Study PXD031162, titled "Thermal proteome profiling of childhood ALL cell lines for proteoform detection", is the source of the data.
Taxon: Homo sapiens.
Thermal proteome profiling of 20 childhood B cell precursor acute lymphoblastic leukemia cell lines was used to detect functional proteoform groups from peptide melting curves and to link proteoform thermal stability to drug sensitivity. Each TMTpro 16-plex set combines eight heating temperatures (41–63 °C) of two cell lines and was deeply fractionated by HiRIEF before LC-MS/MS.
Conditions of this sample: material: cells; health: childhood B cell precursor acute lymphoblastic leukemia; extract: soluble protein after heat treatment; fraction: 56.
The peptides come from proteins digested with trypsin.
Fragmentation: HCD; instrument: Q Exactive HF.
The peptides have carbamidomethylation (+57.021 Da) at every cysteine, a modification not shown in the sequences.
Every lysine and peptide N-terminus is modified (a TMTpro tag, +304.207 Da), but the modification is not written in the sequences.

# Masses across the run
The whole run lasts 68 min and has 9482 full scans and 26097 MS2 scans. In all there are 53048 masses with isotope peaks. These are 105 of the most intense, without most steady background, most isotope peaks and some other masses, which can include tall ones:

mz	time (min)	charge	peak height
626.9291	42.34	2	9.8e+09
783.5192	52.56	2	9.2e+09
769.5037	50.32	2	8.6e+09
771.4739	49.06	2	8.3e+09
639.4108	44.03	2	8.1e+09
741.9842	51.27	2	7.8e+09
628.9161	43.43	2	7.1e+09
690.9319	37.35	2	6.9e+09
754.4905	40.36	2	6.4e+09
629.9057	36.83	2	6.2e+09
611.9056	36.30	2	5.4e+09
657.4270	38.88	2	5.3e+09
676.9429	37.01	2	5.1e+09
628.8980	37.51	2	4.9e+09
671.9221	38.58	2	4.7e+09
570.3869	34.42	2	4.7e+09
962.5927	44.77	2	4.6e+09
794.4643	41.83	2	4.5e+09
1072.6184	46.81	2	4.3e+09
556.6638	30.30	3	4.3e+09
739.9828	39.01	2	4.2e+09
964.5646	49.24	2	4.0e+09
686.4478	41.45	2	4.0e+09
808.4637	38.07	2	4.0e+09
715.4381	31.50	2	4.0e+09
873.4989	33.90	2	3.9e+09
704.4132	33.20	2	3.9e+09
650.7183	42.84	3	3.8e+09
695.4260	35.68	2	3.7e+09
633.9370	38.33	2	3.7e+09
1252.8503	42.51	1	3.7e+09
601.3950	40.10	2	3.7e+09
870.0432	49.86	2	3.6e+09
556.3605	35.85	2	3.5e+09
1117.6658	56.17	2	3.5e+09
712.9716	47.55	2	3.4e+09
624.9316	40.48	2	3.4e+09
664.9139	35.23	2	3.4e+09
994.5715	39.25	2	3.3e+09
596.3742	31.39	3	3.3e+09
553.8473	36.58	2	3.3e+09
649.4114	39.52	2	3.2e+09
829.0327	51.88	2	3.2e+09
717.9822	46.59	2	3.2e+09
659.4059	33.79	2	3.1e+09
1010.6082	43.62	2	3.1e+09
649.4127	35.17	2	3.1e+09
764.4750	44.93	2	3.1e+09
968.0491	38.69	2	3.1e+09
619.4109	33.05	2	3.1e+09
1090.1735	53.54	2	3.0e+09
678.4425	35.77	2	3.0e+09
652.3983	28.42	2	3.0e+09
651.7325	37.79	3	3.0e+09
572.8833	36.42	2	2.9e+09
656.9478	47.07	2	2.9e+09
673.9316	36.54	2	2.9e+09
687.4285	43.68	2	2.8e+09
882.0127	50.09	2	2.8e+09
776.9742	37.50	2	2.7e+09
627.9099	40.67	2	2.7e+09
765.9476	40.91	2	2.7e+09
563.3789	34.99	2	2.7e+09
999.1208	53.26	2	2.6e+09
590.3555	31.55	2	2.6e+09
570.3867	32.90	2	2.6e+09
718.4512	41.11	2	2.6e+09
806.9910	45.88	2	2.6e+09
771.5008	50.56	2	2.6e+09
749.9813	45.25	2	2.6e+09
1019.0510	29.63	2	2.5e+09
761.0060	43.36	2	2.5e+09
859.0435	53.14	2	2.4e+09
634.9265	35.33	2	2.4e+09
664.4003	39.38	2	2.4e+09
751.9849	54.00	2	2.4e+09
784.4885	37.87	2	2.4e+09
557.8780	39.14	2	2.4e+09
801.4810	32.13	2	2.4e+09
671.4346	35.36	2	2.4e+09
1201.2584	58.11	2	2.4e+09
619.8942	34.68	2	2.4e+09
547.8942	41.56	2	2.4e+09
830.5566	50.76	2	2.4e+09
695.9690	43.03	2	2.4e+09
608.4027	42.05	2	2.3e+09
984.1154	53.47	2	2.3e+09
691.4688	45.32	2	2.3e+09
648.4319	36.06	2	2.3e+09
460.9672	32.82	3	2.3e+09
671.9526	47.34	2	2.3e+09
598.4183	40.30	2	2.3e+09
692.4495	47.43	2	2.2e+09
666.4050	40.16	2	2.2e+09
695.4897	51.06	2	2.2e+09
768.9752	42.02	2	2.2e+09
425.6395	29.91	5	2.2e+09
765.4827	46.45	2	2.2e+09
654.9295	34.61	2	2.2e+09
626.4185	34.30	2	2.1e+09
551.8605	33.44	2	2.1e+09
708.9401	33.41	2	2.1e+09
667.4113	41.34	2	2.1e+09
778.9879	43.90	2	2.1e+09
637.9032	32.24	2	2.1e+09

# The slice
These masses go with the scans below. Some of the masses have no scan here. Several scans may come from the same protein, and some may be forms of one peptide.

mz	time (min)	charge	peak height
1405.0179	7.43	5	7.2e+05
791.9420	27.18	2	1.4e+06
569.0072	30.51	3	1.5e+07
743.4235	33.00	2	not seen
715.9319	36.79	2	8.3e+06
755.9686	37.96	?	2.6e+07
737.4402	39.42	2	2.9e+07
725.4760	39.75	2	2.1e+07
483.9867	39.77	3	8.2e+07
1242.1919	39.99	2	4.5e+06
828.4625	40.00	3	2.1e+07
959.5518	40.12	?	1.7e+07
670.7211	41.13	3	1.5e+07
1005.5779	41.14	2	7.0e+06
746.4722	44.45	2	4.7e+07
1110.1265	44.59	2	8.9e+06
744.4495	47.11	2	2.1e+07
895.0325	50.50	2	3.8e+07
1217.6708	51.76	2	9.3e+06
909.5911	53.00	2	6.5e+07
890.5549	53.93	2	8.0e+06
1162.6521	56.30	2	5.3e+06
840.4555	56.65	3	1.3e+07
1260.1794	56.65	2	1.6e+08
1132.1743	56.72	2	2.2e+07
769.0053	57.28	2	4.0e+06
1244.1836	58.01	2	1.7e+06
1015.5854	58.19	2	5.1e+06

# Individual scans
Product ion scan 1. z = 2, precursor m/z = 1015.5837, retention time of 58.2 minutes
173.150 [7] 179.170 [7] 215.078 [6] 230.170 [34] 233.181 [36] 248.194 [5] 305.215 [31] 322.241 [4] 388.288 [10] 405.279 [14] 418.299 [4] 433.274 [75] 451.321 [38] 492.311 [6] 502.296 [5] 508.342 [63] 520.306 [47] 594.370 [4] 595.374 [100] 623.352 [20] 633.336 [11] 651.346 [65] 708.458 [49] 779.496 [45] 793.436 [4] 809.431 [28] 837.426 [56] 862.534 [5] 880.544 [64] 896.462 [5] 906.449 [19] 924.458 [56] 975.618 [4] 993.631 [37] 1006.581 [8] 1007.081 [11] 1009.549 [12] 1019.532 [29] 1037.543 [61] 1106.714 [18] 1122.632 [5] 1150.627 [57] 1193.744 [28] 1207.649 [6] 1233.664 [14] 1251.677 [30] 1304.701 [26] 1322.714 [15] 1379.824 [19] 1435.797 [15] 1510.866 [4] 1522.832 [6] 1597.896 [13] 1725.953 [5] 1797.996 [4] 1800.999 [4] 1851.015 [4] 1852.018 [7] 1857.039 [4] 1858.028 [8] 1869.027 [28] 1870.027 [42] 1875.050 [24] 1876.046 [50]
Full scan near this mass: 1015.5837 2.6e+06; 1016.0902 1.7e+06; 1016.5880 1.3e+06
Ions assigned: y1+ 451.321, y2+ 508.342, y3+ 595.374, y4+ 708.458, y5+ 779.496, y6+ 880.544, y7+ 993.631, y8+ 1106.714, y9+ 1193.744, y10+ 1379.824, y11+ 1510.866, y12+ 1597.896, b1+ 433.274, b2+ 520.306, b3+ 651.346, b4+ 837.426, b5+ 924.458, b6+ 1037.543, b7+ 1150.627, b8+ 1251.677, b9+ 1322.714, b10+ 1435.797, b11+ 1522.832, y6-H2O+ 862.534, y7-H2O+ 975.618, b2-H2O+ 502.296, b3-H2O+ 633.336, b5-H2O+ 906.449, b6-H2O+ 1019.532, b8-H2O+ 1233.664, b9-H2O+ 1304.701, a1+ 405.279, a2+ 492.311, a3+ 623.352, a4+ 809.431, a5+ 896.462, a6+ 1009.549, a7+ 1122.632, precursor-H2O++ 1006.581, precursor-NH3++ 1007.081, tag ion 305.215
Leading candidate: QSMWSLLTALSGK
Reliability: very high, 99%
Other possibilities: none close

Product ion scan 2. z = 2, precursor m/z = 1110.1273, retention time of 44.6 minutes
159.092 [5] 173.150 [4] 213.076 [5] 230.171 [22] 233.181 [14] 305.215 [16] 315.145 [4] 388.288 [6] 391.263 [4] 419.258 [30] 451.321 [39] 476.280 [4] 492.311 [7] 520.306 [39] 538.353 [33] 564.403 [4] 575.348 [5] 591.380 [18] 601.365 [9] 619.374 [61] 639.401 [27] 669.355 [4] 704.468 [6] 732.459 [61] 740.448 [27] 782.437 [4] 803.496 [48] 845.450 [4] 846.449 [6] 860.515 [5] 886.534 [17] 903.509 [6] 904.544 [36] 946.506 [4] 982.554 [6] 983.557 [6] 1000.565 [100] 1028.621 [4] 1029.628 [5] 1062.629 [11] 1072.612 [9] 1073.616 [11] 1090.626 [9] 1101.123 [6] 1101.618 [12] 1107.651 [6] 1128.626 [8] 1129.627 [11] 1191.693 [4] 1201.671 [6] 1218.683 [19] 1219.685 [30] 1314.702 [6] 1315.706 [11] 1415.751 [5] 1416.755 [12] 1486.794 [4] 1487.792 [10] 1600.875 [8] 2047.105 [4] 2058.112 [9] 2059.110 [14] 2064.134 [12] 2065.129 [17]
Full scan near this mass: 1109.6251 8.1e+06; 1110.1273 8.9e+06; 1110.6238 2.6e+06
Ions assigned: y1+ 451.321, y2+ 538.353, y3+ 639.401, y4+ 740.448, y5+ 903.509, y6+ 1000.565, y7+ 1128.626, y8+ 1314.702, y9+ 1415.751, y10+ 1486.794, b1+ 419.258, b2+ 520.306, b3+ 619.374, b4+ 732.459, b5+ 803.496, b6+ 904.544, b7+ 1090.626, b8+ 1218.683, y6-H2O+ 982.554, b3-H2O+ 601.365, b6-H2O+ 886.534, b7-H2O+ 1072.612, a1+ 391.263, a2+ 492.311, a3+ 591.380, a4+ 704.468, a7+ 1062.629, WQ internal 315.145, immonium W 159.092, tag ion 305.215, y6-H2O+ iso1 983.557, b7-H2O+ iso1 1073.616, y7+ iso1 1129.627, b8+ iso1 1219.685, y8+ iso1 1315.706, y9+ iso1 1416.755, y10+ iso1 1487.792
Leading candidate: NTVLATWQPYTTSK selected as M+1
Reliability: very high, 99%
Other possibilities: none close

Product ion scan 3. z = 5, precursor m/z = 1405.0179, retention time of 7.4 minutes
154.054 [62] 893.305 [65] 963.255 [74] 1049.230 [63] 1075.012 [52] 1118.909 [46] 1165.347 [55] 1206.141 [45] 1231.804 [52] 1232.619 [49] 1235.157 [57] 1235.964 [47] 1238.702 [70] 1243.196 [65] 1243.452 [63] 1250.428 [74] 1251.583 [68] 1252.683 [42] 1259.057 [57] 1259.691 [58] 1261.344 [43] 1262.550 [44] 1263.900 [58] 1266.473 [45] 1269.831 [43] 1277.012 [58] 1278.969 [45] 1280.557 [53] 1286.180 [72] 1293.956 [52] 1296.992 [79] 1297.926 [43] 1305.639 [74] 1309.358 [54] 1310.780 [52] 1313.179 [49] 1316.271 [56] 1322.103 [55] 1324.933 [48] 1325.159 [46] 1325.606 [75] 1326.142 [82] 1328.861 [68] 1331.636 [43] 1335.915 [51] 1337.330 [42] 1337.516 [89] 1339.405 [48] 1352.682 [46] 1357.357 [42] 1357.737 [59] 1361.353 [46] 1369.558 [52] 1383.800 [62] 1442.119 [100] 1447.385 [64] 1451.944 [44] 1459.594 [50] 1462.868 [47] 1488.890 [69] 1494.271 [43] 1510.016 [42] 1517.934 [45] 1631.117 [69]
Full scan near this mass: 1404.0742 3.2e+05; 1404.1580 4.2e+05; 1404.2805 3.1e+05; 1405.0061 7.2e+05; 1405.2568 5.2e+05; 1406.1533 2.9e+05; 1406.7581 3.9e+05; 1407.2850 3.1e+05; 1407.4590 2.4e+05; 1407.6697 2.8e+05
Ions assigned: -
Leading candidate: not identified

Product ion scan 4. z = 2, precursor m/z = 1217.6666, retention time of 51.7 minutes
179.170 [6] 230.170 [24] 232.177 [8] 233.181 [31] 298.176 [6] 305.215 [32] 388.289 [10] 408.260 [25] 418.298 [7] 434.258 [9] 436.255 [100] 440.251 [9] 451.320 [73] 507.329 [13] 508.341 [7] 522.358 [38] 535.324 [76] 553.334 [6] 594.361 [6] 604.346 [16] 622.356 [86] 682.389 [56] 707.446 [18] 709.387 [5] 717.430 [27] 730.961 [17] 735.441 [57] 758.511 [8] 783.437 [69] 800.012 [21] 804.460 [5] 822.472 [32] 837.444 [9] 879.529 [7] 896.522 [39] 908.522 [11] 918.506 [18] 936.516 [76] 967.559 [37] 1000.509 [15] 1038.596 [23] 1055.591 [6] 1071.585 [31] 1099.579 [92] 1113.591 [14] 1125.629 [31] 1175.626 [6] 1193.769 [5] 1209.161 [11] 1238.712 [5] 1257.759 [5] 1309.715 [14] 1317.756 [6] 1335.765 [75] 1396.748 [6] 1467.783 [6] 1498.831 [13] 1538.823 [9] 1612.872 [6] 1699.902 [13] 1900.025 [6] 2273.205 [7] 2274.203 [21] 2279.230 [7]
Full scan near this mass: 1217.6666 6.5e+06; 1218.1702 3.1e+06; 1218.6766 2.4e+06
Ions assigned: y1+ 451.320, y2+ 522.358, y3+ 682.389, y4+ 783.437, y5+ 896.522, y6+ 967.559, y7+ 1038.596, y8+ 1125.629, y9+ 1238.712, y10+ 1335.765, y11+ 1498.831, y12+ 1612.872, y13+ 1699.902, y15+ 1900.025, b1+ 436.255, b2+ 535.324, b3+ 622.356, b4+ 735.441, b5+ 822.472, b6+ 936.516, b7+ 1099.579, b9+ 1309.715, b10+ 1396.748, b11+ 1467.783, b12+ 1538.823, y10-H2O+ 1317.756, b3-H2O+ 604.346, b4-H2O+ 717.430, b5-H2O+ 804.460, b6-H2O+ 918.506, a1+ 408.260, a2+ 507.329, a3+ 594.361, a4+ 707.446, a6+ 908.522, a7+ 1071.585, precursor-NH3++ 1209.161, PLS internal 298.176, PLSAA internal 440.251, PLSAAL internal 553.334, tag ion 305.215
Leading candidate: MVSISNYPLSAALTCAK
Reliability: very high, 99%
Other possibilities: none close

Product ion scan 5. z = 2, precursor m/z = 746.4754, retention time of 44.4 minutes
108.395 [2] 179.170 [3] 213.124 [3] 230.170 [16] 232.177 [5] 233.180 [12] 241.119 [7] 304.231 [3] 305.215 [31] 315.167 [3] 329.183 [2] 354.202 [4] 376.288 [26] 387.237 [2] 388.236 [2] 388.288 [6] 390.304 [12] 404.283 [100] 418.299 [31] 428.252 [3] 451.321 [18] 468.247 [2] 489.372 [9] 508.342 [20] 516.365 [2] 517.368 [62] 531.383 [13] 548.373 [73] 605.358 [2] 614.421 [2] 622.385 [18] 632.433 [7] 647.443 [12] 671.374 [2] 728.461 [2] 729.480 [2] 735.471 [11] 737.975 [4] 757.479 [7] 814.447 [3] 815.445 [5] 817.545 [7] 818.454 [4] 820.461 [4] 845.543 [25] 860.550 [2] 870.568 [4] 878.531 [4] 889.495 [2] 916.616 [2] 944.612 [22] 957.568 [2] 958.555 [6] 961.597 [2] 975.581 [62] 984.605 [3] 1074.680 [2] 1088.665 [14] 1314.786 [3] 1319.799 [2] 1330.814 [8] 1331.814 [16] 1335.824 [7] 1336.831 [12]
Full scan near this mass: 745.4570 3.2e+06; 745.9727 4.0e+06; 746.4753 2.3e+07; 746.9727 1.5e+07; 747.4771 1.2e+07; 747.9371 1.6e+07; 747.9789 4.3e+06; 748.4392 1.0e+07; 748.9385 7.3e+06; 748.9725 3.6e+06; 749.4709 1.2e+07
Ions assigned: y1+ 451.321, y2+ 508.342, y3+ 622.385, y4+ 735.471, y5+ 878.531, y6+ 975.581, y7+ 1088.665, b1+ 404.283, b2+ 517.368, b3+ 614.421, b4+ 757.479, b5+ 870.568, b6+ 984.605, y3-NH3+ 605.358, y6-H2O+ 957.568, y6-NH3+ 958.555, a1+ 376.288, a2+ 489.372, a4+ 729.480, PE[Methyl]-CO internal 213.124, PE[Methyl] internal 241.119, IPE[Methyl] internal 354.202, PE[Methyl]LN internal 468.247, tag ion 305.215
Leading candidate: VIPE[Methyl]LNGK
Reliability: high, 90%
Other possibilities: none close

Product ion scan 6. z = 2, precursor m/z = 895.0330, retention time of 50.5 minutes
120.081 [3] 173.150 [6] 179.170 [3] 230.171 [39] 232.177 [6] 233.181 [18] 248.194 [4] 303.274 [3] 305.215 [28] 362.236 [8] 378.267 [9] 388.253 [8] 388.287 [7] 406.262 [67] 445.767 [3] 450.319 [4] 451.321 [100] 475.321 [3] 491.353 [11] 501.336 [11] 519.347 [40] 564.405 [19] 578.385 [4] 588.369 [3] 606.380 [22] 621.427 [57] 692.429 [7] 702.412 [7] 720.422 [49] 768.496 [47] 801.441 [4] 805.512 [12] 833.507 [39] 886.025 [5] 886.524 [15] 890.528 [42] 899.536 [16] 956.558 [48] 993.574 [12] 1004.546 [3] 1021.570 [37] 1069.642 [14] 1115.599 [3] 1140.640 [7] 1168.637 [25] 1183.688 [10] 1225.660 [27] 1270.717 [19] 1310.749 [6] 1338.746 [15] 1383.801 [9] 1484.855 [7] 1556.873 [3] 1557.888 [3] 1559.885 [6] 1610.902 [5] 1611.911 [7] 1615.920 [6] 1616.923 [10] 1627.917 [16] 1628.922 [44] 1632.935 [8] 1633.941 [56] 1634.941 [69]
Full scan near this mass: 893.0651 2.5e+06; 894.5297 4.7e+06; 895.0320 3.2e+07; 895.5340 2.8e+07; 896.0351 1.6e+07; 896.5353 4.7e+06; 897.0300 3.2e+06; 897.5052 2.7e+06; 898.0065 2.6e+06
Ions assigned: y1+ 451.321, y2+ 564.405, y3+ 621.427, y4+ 768.496, y5+ 899.536, y6+ 956.558, y7+ 1069.642, y8+ 1183.688, y9+ 1270.717, y10+ 1383.801, b1+ 406.262, b2+ 519.347, b3+ 606.380, b4+ 720.422, b5+ 833.507, b6+ 890.528, b7+ 1021.570, b8+ 1168.637, b9+ 1225.660, b10+ 1338.746, b2-H2O+ 501.336, b3-H2O+ 588.369, b4-H2O+ 702.412, b7-NH3+ 1004.546, a1+ 378.267, a2+ 491.353, a3+ 578.385, a4+ 692.429, a5+ 805.512, a7+ 993.574, a8+ 1140.640, a10+ 1310.749, precursor-H2O++ 886.025, precursor-NH3++ 886.524, immonium F 120.081, tag ion 305.215
Leading candidate: TISNLGMFGIK
Reliability: very high, 99%
Other possibilities: none close

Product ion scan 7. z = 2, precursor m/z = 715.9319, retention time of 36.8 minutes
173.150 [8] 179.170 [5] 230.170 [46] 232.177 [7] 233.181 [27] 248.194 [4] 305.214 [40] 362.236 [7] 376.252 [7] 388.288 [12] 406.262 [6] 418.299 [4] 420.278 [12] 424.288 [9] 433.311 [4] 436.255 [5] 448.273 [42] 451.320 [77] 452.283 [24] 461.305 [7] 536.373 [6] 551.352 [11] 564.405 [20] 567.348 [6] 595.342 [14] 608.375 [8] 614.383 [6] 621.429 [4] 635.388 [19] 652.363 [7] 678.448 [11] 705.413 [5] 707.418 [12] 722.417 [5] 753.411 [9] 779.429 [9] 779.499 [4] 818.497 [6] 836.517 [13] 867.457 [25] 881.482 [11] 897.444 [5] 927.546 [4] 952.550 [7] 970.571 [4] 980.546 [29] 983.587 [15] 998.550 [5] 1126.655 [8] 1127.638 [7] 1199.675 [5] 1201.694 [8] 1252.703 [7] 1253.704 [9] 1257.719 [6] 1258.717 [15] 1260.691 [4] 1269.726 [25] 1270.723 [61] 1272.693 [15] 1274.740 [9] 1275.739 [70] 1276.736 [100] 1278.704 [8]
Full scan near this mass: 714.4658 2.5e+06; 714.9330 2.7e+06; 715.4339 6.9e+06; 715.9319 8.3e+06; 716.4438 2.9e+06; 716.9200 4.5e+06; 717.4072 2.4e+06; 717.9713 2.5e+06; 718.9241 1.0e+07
Ions assigned: y1+ 451.320, y2+ 564.405, y3+ 678.448, y4+ 779.499, y5+ 836.517, y6+ 983.587, b1+ 448.273, b2+ 595.342, b3+ 652.363, b4+ 753.411, b5+ 867.457, b6+ 980.546, y1-H2O+ 433.311, a1+ 420.278, a2+ 567.348, a6+ 952.550, precursor-NH3++ 707.418, tag ion 305.214
Leading candidate: E[Methyl]FGTNIK
Reliability: high, 90%
Other possibilities: none close

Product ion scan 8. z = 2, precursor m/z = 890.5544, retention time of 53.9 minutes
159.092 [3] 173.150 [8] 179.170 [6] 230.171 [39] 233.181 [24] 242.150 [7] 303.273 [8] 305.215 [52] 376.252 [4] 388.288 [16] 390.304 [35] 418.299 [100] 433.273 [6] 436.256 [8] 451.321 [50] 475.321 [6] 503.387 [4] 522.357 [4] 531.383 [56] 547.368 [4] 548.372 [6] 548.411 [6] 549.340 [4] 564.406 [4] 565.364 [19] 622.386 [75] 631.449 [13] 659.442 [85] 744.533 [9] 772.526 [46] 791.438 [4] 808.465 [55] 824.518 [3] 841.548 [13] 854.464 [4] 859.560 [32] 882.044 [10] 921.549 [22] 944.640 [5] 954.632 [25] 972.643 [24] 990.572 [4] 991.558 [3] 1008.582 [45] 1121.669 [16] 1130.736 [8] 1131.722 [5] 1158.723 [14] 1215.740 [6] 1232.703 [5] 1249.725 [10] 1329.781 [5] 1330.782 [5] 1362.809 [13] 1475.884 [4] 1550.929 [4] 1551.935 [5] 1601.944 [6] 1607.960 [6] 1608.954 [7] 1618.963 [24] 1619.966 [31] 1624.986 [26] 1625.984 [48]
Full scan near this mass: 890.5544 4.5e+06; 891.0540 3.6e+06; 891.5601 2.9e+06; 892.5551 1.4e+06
Ions assigned: y1+ 451.321, y2+ 565.364, y3+ 622.386, y4+ 808.465, y5+ 921.549, y6+ 1008.582, y7+ 1121.669, y8+ 1249.725, y9+ 1362.809, b1+ 418.299, b2+ 531.383, b3+ 659.442, b4+ 772.526, b5+ 859.560, b6+ 972.643, b7+ 1158.723, b8+ 1215.740, b9+ 1329.781, y4-NH3+ 791.438, y6-H2O+ 990.572, y6-NH3+ 991.558, y8-NH3+ 1232.703, b5-H2O+ 841.548, b6-H2O+ 954.632, a1+ 390.304, a2+ 503.387, a3+ 631.449, a4+ 744.533, precursor-NH3++ 882.044, LQ internal 242.150, immonium W 159.092, tag ion 305.215, b9+ iso1 1330.782
Leading candidate: LLQISLWGNK
Reliability: very high, 99%
Other possibilities: none close

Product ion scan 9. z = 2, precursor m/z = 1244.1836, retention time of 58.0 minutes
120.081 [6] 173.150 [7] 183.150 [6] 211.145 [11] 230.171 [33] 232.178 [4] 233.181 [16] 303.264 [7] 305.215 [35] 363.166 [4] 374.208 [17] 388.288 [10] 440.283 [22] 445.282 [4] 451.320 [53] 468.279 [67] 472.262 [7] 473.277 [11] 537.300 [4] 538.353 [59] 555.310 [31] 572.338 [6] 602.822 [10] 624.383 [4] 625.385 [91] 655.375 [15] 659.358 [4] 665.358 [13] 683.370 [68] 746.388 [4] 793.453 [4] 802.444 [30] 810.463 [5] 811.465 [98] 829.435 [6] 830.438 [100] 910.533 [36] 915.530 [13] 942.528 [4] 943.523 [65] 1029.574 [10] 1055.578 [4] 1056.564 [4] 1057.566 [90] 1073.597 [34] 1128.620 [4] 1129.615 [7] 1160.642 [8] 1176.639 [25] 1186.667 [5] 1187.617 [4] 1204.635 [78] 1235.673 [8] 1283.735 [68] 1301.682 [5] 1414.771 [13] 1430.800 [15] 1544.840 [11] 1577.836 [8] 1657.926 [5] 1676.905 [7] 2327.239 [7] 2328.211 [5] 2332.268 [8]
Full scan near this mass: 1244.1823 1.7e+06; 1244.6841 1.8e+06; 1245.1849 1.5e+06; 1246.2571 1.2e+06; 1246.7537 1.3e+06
Ions assigned: y1+ 451.320, y2+ 538.353, y3+ 625.385, y4+ 811.465, y5+ 910.533, y6+ 1073.597, y8+ 1283.735, y9+ 1430.800, y10+ 1544.840, y11+ 1657.926, b1+ 468.279, b2+ 555.310, b3+ 683.370, b4+ 830.438, b5+ 943.523, b6+ 1057.566, b7+ 1204.635, b8+ 1301.682, b9+ 1414.771, b10+ 1577.836, b11+ 1676.905, y4-H2O+ 793.453, y6-H2O+ 1055.578, y6-NH3+ 1056.564, b2-H2O+ 537.300, b3-H2O+ 665.358, b7-NH3+ 1187.617, a1+ 440.283, a3+ 655.375, a4+ 802.444, a5+ 915.530, a6+ 1029.574, a7+ 1176.639, precursor-NH3++ 1235.673, PI-CO internal 183.150, PI internal 211.145, SQF internal 363.166, PIY internal 374.208, PIYV internal 473.277, PIYVW internal 659.358, PIYVWS internal 746.388, immonium F 120.081, tag ion 305.215
Leading candidate: YSQFINFPIYVWSSK
Reliability: very high, 99%
Other possibilities: none close

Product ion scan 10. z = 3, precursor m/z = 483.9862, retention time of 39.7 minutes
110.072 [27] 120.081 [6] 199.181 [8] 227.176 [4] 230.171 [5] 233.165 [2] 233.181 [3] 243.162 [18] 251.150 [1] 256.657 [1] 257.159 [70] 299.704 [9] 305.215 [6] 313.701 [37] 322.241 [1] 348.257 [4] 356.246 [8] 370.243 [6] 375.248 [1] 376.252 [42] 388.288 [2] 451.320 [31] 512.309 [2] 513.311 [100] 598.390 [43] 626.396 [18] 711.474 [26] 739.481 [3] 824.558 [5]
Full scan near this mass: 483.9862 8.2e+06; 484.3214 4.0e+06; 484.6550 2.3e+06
Ions assigned: y1+ 451.320, y2+ 598.390, y3+ 711.474, y4+ 824.558, b1+ 376.252, b2+ 513.311, b2++ 257.159, b3+ 626.396, b3++ 313.701, b4+ 739.481, b4++ 370.243, a1+ 348.257, LI-CO internal 199.181, LI internal 227.176, HL internal 251.150, immonium H 110.072, immonium F 120.081, tag ion 305.215
Leading candidate: AHLILFK
Reliability: high, 90%
Other possibilities: AHLLLFK, very low, 10%
These differ only by I and L, which have the same mass.

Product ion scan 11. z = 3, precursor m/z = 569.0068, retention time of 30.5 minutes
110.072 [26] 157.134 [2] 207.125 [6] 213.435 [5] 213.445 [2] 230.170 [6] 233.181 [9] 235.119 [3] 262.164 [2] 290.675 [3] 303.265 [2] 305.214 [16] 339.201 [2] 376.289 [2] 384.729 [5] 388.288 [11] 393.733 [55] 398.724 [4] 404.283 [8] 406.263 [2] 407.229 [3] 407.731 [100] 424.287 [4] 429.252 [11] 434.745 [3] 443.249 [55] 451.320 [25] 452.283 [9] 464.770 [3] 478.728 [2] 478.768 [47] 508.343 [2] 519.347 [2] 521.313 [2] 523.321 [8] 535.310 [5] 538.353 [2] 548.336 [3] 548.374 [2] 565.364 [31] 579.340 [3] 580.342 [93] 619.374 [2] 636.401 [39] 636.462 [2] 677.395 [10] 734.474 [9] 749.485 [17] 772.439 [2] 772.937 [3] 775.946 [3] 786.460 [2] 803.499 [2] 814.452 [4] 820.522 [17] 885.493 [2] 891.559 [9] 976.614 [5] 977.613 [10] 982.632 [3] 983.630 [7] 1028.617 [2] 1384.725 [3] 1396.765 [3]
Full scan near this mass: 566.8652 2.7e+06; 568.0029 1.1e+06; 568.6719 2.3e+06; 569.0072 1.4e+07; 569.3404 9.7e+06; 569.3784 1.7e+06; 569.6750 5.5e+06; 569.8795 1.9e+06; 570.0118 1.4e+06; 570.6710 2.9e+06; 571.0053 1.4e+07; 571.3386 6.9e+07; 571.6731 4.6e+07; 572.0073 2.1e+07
Ions assigned: y1+ 451.320, y2+ 565.364, y3+ 636.401, y4+ 749.485, y5+ 820.522, y6+ 891.559, y7+ 1028.617, b1+ 452.283, b2+ 523.321, b3+ 580.342, b4+ 677.395, b5+ 814.452, b5++ 407.731, b6+ 885.493, b6++ 443.249, b7++ 478.768, b8++ 535.310, y2-NH3+ 548.336, y3-NH3+ 619.374, y5-NH3+ 803.499, b5-H2O++ 398.724, a1+ 424.287, a5+ 786.460, PH-CO internal 207.125, PH internal 235.119, immonium H 110.072, tag ion 305.214
Leading candidate: FAGPHAALANK
Reliability: very high, 99%
Other possibilities: none close

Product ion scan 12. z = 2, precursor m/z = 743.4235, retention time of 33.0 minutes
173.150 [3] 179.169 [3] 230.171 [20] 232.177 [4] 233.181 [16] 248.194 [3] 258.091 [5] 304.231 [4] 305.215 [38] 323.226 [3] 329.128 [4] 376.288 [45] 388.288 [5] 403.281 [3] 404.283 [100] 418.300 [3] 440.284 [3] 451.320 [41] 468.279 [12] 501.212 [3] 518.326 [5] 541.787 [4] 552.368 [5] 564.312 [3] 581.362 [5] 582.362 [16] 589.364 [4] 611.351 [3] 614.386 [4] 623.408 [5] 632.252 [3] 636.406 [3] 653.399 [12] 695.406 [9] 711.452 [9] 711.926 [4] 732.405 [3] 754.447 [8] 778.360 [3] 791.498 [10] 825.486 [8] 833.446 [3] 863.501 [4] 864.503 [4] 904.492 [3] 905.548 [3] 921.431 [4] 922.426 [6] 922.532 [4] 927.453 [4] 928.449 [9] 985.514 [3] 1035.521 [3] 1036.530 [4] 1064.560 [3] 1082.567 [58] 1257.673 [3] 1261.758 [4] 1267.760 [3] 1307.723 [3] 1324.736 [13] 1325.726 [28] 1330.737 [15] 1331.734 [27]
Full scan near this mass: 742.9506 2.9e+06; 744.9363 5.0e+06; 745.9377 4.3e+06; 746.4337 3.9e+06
Ions assigned: y1+ 451.320, y2+ 582.362, y3+ 653.399, y4+ 754.447, y5+ 825.486, y6+ 985.514, y7+ 1082.567, y7++ 541.787, b1+ 404.283, b4+ 732.405, b5+ 833.446, b6+ 904.492, b7+ 1035.521, y7-H2O+ 1064.560, a1+ 376.288, PC internal 258.091, PCA internal 329.128, PCATA internal 501.212, PCATAM internal 632.252, tag ion 305.215
Leading candidate: VPCATAMK
Reliability: very high, 99%
Other possibilities: none close

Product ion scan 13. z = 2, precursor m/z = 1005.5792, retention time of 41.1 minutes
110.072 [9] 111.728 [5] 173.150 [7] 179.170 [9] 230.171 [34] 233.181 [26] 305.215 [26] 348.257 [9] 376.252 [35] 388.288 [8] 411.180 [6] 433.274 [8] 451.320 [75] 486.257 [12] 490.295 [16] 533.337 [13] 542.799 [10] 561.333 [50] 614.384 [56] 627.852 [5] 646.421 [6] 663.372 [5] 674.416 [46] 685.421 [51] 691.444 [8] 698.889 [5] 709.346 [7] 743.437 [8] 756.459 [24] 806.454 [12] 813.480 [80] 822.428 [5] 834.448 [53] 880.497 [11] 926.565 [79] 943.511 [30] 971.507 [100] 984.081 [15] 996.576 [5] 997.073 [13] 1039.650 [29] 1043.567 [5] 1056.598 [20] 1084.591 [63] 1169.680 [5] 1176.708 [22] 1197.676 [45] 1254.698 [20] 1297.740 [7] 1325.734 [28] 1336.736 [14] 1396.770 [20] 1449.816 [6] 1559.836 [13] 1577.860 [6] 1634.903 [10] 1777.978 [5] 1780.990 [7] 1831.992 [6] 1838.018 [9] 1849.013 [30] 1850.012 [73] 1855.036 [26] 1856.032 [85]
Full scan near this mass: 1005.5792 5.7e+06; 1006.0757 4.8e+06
Ions assigned: y1+ 451.320, y2+ 614.384, y3+ 685.421, y4+ 756.459, y5+ 813.480, y6+ 926.565, y7+ 1039.650, y8+ 1176.708, y9+ 1336.736, y10+ 1449.816, y13+ 1634.903, b1+ 376.252, b2+ 433.274, b3+ 490.295, b4+ 561.333, b5+ 674.416, b6+ 834.448, b7+ 971.507, b7++ 486.257, b8+ 1084.591, b8++ 542.799, b9+ 1197.676, b10+ 1254.698, b10++ 627.852, b11+ 1325.734, b11++ 663.372, b12+ 1396.770, b12++ 698.889, b13+ 1559.836, a1+ 348.257, a4+ 533.337, a5+ 646.421, a6+ 806.454, a7+ 943.511, a8+ 1056.598, a9+ 1169.680, a11+ 1297.740, precursor-H2O++ 996.576, precursor-NH3++ 997.073, LCH internal 411.180, immonium H 110.072, tag ion 305.215
Leading candidate: AGGALCHILGAAYK
Reliability: very high, 99%
Other possibilities: none close

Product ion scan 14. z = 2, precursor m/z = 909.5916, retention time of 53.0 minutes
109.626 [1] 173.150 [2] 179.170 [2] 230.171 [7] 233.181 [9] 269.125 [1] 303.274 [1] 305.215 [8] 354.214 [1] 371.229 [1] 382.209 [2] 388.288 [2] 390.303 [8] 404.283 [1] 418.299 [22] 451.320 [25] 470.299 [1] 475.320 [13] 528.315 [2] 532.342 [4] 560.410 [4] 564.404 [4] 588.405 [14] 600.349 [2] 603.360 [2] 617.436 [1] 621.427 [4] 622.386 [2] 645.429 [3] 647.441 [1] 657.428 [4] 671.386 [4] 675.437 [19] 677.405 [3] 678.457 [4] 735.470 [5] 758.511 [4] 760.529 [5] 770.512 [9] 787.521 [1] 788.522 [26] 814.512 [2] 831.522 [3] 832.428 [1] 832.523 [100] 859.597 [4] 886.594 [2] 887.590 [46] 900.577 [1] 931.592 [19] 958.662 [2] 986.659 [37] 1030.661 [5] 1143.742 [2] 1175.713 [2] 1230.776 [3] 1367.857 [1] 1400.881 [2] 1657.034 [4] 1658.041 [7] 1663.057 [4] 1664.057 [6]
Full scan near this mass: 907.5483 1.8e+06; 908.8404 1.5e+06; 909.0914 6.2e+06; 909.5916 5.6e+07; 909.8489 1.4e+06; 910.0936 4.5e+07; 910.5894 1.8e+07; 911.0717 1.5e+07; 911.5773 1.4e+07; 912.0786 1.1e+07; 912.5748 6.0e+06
Ions assigned: y1+ 451.320, y2+ 564.404, y3+ 621.427, y5+ 735.470, y6+ 832.523, y7+ 931.592, y8+ 1030.661, y9+ 1143.742, y10+ 1230.776, y12+ 1400.881, b1+ 418.299, b2+ 475.320, b3+ 588.405, b4+ 675.437, b5+ 788.522, b6+ 887.590, b7+ 986.659, b12+ 1367.857, b4-H2O+ 657.428, b5-H2O+ 770.512, a1+ 390.303, a3+ 560.410, a4+ 647.441, a5+ 760.529, a6+ 859.597, a7+ 958.662, precursor-H2O++ 900.577, PGGG internal 269.125, GLSL internal 371.229, PGGGI internal 382.209, tag ion 305.215
Leading candidate: LGLSLVVPGGGIK
Reliability: very high, 99%
Other possibilities: none close

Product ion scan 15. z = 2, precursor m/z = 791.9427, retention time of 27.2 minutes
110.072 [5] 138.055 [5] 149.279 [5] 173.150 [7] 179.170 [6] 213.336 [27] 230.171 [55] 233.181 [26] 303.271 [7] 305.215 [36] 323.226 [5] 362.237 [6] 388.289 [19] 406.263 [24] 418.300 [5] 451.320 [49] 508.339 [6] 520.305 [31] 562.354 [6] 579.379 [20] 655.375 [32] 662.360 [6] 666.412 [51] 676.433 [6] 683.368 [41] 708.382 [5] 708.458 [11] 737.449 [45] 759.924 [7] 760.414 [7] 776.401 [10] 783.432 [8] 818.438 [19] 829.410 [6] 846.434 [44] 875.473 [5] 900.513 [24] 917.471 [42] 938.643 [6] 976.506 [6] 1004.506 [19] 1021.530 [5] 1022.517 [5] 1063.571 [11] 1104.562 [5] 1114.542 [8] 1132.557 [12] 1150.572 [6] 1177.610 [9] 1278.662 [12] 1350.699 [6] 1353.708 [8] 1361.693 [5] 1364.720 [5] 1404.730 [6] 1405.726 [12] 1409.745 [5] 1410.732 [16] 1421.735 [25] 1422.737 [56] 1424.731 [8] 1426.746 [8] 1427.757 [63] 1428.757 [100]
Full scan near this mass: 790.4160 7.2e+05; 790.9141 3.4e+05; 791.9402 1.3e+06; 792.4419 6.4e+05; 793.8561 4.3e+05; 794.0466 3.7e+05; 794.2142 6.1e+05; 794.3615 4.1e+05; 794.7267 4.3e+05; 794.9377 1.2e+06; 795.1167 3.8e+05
Ions assigned: y1+ 451.320, y2+ 579.379, y3+ 666.412, y4+ 737.449, y5+ 900.513, y6+ 1063.571, y7+ 1177.610, b1+ 406.263, b2+ 520.305, b3+ 683.368, b4+ 846.434, b5+ 917.471, b6+ 1004.506, b7+ 1132.557, y2-NH3+ 562.354, b4-NH3+ 829.410, b7-H2O+ 1114.542, a3+ 655.375, a4+ 818.438, a6+ 976.506, a7+ 1104.562, precursor-NH3++ 783.432, tag ion 305.215
Leading candidate: TNYYASQK
Reliability: very high, 99%
Other possibilities: none close

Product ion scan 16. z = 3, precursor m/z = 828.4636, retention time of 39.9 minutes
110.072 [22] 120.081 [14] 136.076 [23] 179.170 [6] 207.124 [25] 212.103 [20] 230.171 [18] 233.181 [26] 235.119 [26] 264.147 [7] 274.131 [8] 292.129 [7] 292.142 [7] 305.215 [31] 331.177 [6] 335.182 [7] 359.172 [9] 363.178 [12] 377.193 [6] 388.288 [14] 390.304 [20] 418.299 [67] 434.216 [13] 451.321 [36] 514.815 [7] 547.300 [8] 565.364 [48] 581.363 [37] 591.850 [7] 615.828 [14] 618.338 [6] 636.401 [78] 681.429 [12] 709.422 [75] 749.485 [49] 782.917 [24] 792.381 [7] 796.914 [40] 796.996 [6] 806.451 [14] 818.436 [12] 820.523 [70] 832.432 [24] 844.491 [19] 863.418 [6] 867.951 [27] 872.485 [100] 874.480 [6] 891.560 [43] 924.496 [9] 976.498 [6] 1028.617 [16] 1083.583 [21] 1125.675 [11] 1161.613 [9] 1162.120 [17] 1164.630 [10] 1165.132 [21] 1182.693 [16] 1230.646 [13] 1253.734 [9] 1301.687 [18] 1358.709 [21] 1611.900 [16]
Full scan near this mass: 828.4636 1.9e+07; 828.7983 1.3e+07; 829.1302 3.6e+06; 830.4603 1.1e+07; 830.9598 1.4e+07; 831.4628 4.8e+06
Relative to scan 11, the neutral mass is about 778.37 Da heavier. The peaks in common include scan 11's y1+, y2+, y3+, y4+, y5+, y6+ and y7+. Moved by the same mass, divided by the ion's charge: scan 11's b1+ to 1230.646 (b7+ here), b2+ to 1301.687 (b8+ here), b3+ to 1358.709 (b9+ here), b5++ to 796.914 (b11++ here), b6++ to 832.432 (b12++ here).
Ions assigned: y1+ 451.321, y2+ 565.364, y3+ 636.401, y4+ 749.485, y5+ 820.523, y6+ 891.560, y7+ 1028.617, y7++ 514.815, y8+ 1125.675, y9+ 1182.693, y9++ 591.850, y10+ 1253.734, y13+ 1611.900, y13++ 806.451, b1+ 418.299, b2+ 581.363, b3+ 709.422, b4+ 872.485, b6+ 1083.583, b7+ 1230.646, b8+ 1301.687, b9+ 1358.709, b11++ 796.914, b12++ 832.432, b13++ 867.951, b14++ 924.496, a1+ 390.304, a3+ 681.429, a4+ 844.491, PH-CO internal 207.124, PN internal 212.103, PH internal 235.119, YQ internal 292.129, GPH internal 292.142, PNF internal 359.172, AGPH internal 363.178, PHAA internal 377.193, immonium H 110.072, immonium F 120.081, immonium Y 136.076, tag ion 305.215
Leading candidate: LYQYPNFAGPHAALANK
Reliability: very high, 99%
Other possibilities: none close

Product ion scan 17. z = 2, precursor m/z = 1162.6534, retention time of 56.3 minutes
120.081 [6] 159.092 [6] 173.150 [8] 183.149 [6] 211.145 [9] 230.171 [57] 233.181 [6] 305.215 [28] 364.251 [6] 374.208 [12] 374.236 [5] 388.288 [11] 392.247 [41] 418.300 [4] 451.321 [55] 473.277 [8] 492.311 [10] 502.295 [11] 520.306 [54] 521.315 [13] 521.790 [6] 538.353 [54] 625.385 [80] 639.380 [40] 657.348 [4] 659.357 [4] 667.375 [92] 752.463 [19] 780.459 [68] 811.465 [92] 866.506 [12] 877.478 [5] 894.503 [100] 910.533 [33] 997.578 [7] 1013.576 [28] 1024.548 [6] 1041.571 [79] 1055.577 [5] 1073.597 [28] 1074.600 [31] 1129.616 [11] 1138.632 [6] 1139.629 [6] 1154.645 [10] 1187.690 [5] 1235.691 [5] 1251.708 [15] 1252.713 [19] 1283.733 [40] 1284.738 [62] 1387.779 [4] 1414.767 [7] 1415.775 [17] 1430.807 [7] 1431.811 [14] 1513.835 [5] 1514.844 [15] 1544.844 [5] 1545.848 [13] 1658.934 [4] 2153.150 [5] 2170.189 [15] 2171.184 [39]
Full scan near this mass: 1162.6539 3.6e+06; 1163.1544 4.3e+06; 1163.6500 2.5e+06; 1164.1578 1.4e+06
Relative to scan 9, the neutral mass is about 163.06 Da lighter. Recurring here: scan 9's y2+, y3+, y4+, y5+, y6+, y8+, y9+ and y10+. Moved by the same mass: that scan's b2+ to 392.247 (b1+ here), b3+ to 520.306 (b2+ here), b4+ to 667.375 (b3+ here), b5+ to 780.459 (b4+ here), b6+ to 894.503 (b5+ here).
Ions assigned: y1+ 451.321, y2+ 538.353, y3+ 625.385, y4+ 811.465, y5+ 910.533, y6+ 1073.597, y8+ 1283.733, y9+ 1430.807, y10+ 1544.844, b1+ 392.247, b2+ 520.306, b3+ 667.375, b4+ 780.459, b5+ 894.503, b6+ 1041.571, b7+ 1138.632, b8+ 1251.708, b9+ 1414.767, b10+ 1513.835, y6-H2O+ 1055.577, b2-H2O+ 502.295, b5-NH3+ 877.478, b6-NH3+ 1024.548, a1+ 364.251, a2+ 492.311, a3+ 639.380, a4+ 752.463, a5+ 866.506, a6+ 1013.576, PI-CO internal 183.149, PI internal 211.145, PIY internal 374.208, PIYV internal 473.277, PIYVW internal 659.357, immonium F 120.081, immonium W 159.092, tag ion 305.215, y6+ iso1 1074.600, b7+ iso1 1139.629, b8+ iso1 1252.713, y8+ iso1 1284.738
Leading candidate: SQFINFPIYVWSSK
Reliability: very high, 99%
Other possibilities: none close

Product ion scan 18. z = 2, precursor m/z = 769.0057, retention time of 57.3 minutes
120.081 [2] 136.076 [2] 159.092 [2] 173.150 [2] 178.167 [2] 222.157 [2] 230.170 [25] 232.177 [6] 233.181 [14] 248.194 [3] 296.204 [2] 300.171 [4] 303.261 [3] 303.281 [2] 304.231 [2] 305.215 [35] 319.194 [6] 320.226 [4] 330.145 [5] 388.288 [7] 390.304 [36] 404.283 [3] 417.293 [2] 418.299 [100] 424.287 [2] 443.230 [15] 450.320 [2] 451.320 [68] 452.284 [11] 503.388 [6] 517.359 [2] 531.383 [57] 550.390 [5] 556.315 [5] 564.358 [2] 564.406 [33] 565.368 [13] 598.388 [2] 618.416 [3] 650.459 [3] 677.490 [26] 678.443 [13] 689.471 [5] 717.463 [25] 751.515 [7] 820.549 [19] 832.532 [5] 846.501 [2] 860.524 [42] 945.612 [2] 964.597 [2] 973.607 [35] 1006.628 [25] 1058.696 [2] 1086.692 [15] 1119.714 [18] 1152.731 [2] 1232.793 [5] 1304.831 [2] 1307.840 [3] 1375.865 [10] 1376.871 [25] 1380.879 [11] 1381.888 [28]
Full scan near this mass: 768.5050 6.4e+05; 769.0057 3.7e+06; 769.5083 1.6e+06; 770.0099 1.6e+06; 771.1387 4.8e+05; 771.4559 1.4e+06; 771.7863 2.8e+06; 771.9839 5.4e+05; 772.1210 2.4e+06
Ions assigned: y1+ 451.320, y2+ 564.406, y3+ 677.490, y4+ 820.549, y5+ 1006.628, y6+ 1119.714, b1+ 418.299, b2+ 531.383, b3+ 717.463, b4+ 860.524, b5+ 973.607, b6+ 1086.692, a1+ 390.304, a2+ 503.388, a3+ 689.471, a4+ 832.532, a5+ 945.612, a6+ 1058.696, IW internal 300.171, WE[Methyl] internal 330.145, IWE[Methyl] internal 443.230, IWE[Methyl]L internal 556.315, immonium W 159.092, tag ion 305.215
Leading candidate: IIWE[Methyl]LIK
Reliability: high, 90%
Other possibilities: none close

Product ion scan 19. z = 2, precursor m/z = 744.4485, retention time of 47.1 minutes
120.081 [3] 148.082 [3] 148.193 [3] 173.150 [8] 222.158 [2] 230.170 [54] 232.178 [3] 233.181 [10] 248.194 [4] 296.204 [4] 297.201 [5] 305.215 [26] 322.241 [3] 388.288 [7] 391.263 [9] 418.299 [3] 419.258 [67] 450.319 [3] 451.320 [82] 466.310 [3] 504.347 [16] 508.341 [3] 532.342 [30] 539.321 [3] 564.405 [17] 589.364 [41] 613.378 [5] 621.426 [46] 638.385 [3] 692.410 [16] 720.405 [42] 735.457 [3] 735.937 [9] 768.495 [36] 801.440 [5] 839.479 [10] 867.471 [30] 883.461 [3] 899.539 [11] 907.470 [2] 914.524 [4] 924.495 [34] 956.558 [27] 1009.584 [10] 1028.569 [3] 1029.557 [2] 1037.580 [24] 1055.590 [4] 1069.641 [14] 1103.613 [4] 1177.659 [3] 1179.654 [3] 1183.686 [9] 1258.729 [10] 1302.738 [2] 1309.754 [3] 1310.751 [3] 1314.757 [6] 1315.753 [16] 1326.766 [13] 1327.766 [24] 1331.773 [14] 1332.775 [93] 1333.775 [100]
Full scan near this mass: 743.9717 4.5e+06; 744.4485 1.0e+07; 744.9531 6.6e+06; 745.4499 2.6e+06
Compared with scan 6, the neutral mass is about 301.17 Da lighter. The peaks in common include scan 6's y1+, y2+, y3+, y4+, y5+, y6+ and y7+. Moved by the same mass: that scan's b4+ to 419.258 (b1+ here), b5+ to 532.342 (b2+ here), b6+ to 589.364 (b3+ here), b7+ to 720.405 (b4+ here), b8+ to 867.471 (b5+ here).
Ions assigned: y1+ 451.320, y2+ 564.405, y3+ 621.426, y4+ 768.495, y5+ 899.539, y6+ 956.558, y7+ 1069.641, b1+ 419.258, b2+ 532.342, b3+ 589.364, b4+ 720.405, b5+ 867.471, b6+ 924.495, b7+ 1037.580, b6-NH3+ 907.470, a1+ 391.263, a2+ 504.347, a4+ 692.410, a5+ 839.479, a7+ 1009.584, precursor-NH3++ 735.937, immonium F 120.081, tag ion 305.215
Leading candidate: NLGMFGIK
Reliability: very high, 99%
Other possibilities: none close

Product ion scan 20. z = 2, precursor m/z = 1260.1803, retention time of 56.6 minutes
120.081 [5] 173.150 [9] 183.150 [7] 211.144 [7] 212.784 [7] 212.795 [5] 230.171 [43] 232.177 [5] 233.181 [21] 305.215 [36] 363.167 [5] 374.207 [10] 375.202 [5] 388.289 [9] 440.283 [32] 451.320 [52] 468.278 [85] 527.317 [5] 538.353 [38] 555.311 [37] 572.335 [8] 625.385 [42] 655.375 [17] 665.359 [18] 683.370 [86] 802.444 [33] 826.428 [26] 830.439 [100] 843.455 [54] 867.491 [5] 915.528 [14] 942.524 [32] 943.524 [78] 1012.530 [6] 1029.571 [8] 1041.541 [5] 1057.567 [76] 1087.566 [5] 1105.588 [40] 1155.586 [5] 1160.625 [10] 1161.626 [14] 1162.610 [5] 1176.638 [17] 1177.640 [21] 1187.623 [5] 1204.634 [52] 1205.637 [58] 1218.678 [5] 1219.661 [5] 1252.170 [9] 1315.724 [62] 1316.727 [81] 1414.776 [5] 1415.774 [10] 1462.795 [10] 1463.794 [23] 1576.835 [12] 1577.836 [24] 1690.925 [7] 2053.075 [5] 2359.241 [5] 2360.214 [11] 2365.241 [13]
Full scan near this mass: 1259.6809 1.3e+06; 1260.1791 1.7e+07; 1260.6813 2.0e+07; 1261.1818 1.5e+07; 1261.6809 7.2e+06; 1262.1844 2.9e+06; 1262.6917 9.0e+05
Relative to scan 9, this peptide measures about 31.99 Da heavier. Recurring here: that scan's b5+, b6+, b7+, b9+, b10+, y1+, y2+ and y3+. Shifted by that mass: scan 9's y4+ to 843.455, y5+ to 942.524, y6+ to 1105.588, y8+ to 1315.724, y9+ to 1462.795.
Ions assigned: y1+ 451.320, y2+ 538.353, y3+ 625.385, y4+ 843.455, y5+ 942.524, y6+ 1105.588, y7+ 1218.678, y8+ 1315.724, y9+ 1462.795, y10+ 1576.835, b1+ 468.278, b2+ 555.311, b3+ 683.370, b4+ 830.439, b5+ 943.524, b6+ 1057.567, b7+ 1204.634, b9+ 1414.776, b10+ 1577.836, y4-NH3+ 826.428, b3-H2O+ 665.359, a1+ 440.283, a2+ 527.317, a3+ 655.375, a4+ 802.444, a5+ 915.528, a6+ 1029.571, a7+ 1176.638, PI-CO internal 183.150, PI internal 211.144, SQF internal 363.167, PIY internal 374.207, FIN internal 375.202, immonium F 120.081, tag ion 305.215, a7+ iso1 1177.640, b7+ iso1 1205.637, y8+ iso1 1316.727
Leading candidate: YSQFINFPIYVW[Dioxidation]SSK
Reliability: high, 90%
Other possibilities: none close

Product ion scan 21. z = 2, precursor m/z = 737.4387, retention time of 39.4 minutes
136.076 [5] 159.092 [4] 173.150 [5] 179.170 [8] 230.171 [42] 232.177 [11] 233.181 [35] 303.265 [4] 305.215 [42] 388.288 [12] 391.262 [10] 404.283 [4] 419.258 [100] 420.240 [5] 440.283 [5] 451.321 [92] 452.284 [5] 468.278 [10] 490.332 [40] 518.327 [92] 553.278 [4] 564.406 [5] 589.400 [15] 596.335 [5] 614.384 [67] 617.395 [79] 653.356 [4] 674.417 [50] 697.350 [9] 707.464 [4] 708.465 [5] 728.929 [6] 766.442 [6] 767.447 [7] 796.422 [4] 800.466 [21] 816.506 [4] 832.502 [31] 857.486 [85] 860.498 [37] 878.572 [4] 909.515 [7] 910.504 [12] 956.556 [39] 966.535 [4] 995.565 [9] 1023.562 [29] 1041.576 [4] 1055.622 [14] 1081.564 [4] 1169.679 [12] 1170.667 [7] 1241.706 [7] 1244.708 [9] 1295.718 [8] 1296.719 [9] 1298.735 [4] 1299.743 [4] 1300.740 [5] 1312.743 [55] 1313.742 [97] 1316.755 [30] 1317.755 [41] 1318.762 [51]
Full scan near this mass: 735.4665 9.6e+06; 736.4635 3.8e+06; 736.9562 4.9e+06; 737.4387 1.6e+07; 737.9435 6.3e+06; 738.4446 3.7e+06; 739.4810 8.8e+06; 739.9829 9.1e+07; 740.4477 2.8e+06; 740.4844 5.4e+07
Ions assigned: y1+ 451.321, y2+ 614.384, y3+ 800.466, y4+ 857.486, y5+ 956.556, y6+ 1055.622, b1+ 419.258, b2+ 518.327, b3+ 617.395, b4+ 674.417, b5+ 860.498, b6+ 1023.562, a1+ 391.262, a2+ 490.332, a3+ 589.400, a5+ 832.502, a6+ 995.565, precursor-NH3++ 728.929, immonium Y 136.076, immonium W 159.092, tag ion 305.215
Leading candidate: NVVGWYK
Reliability: very high, 99%
Other possibilities: none close

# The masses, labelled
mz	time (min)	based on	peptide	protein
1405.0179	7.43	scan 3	not assigned	-
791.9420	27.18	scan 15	TNYYASQK	HSP90B1
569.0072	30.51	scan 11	FAGPHAALANK	EIF2A
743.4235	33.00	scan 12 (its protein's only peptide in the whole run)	VPCATAMK	RPAP1 (rests on one peptide)
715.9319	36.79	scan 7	E[Methyl]FGTNIK	HSP90B1 (or a close relative)
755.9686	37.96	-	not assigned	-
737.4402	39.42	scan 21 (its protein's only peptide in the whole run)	NVVGWYK	ABRAXAS1 (rests on one peptide)
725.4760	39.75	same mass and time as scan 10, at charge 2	AHLILFK	ARMT1 (or a close relative)
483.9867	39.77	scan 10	AHLILFK	ARMT1 (or a close relative)
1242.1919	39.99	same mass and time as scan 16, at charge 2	LYQYPNFAGPHAALANK	EIF2A
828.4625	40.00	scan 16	LYQYPNFAGPHAALANK	EIF2A
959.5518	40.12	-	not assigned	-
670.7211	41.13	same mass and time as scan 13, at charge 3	AGGALCHILGAAYK	SMARCC1
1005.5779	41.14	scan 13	AGGALCHILGAAYK	SMARCC1
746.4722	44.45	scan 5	VIPE[Methyl]LNGK	GAPDH
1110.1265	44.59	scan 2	NTVLATWQPYTTSK selected as M+1	EIF2A
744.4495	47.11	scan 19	NLGMFGIK	DLAT
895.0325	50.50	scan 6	TISNLGMFGIK	DLAT
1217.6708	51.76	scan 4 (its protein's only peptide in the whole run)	MVSISNYPLSAALTCAK	EMG1 (rests on one peptide)
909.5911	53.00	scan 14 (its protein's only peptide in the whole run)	LGLSLVVPGGGIK	NAPG (rests on one peptide)
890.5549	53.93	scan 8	LLQISLWGNK	ARMT1
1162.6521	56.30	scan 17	SQFINFPIYVWSSK	HSP90B1
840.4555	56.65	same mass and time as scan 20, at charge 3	YSQFINFPIYVW[Dioxidation]SSK	HSP90B1
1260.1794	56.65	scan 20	YSQFINFPIYVW[Dioxidation]SSK	HSP90B1
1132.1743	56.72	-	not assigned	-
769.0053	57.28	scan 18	IIWE[Methyl]LIK	IDH1
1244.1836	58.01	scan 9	YSQFINFPIYVWSSK	HSP90B1
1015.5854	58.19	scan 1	QSMWSLLTALSGK	NCAPH

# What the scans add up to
- Scans 2, 11 and 16: 3 peptides of Eukaryotic translation initiation factor 2A (EIF2A, Q9BY44). These scans cover residues 87-100 and 200-216 of its 585 residues.
- Scans 6 and 19: 2 peptides of Dihydrolipoyllysine-residue acetyltransferase component of pyruvate dehydrogenase complex, mitochondrial (DLAT, P10515). These scans cover residues 564-574 of its 647 residues.
- Scans 7, 9, 15, 17 and 20: 4 peptides of Endoplasmin (HSP90B1, P14625). These scans cover residues 271-285, 487-493 and 675-682 of its 803 residues. 1 of the peptides could also come from a close relative.
- Scans 8 and 10: 2 peptides of Damage-control phosphatase ARMT1 (ARMT1, Q9H993). These scans cover residues 184-193 and 359-365 of its 441 residues. 1 of the peptides could also come from a close relative.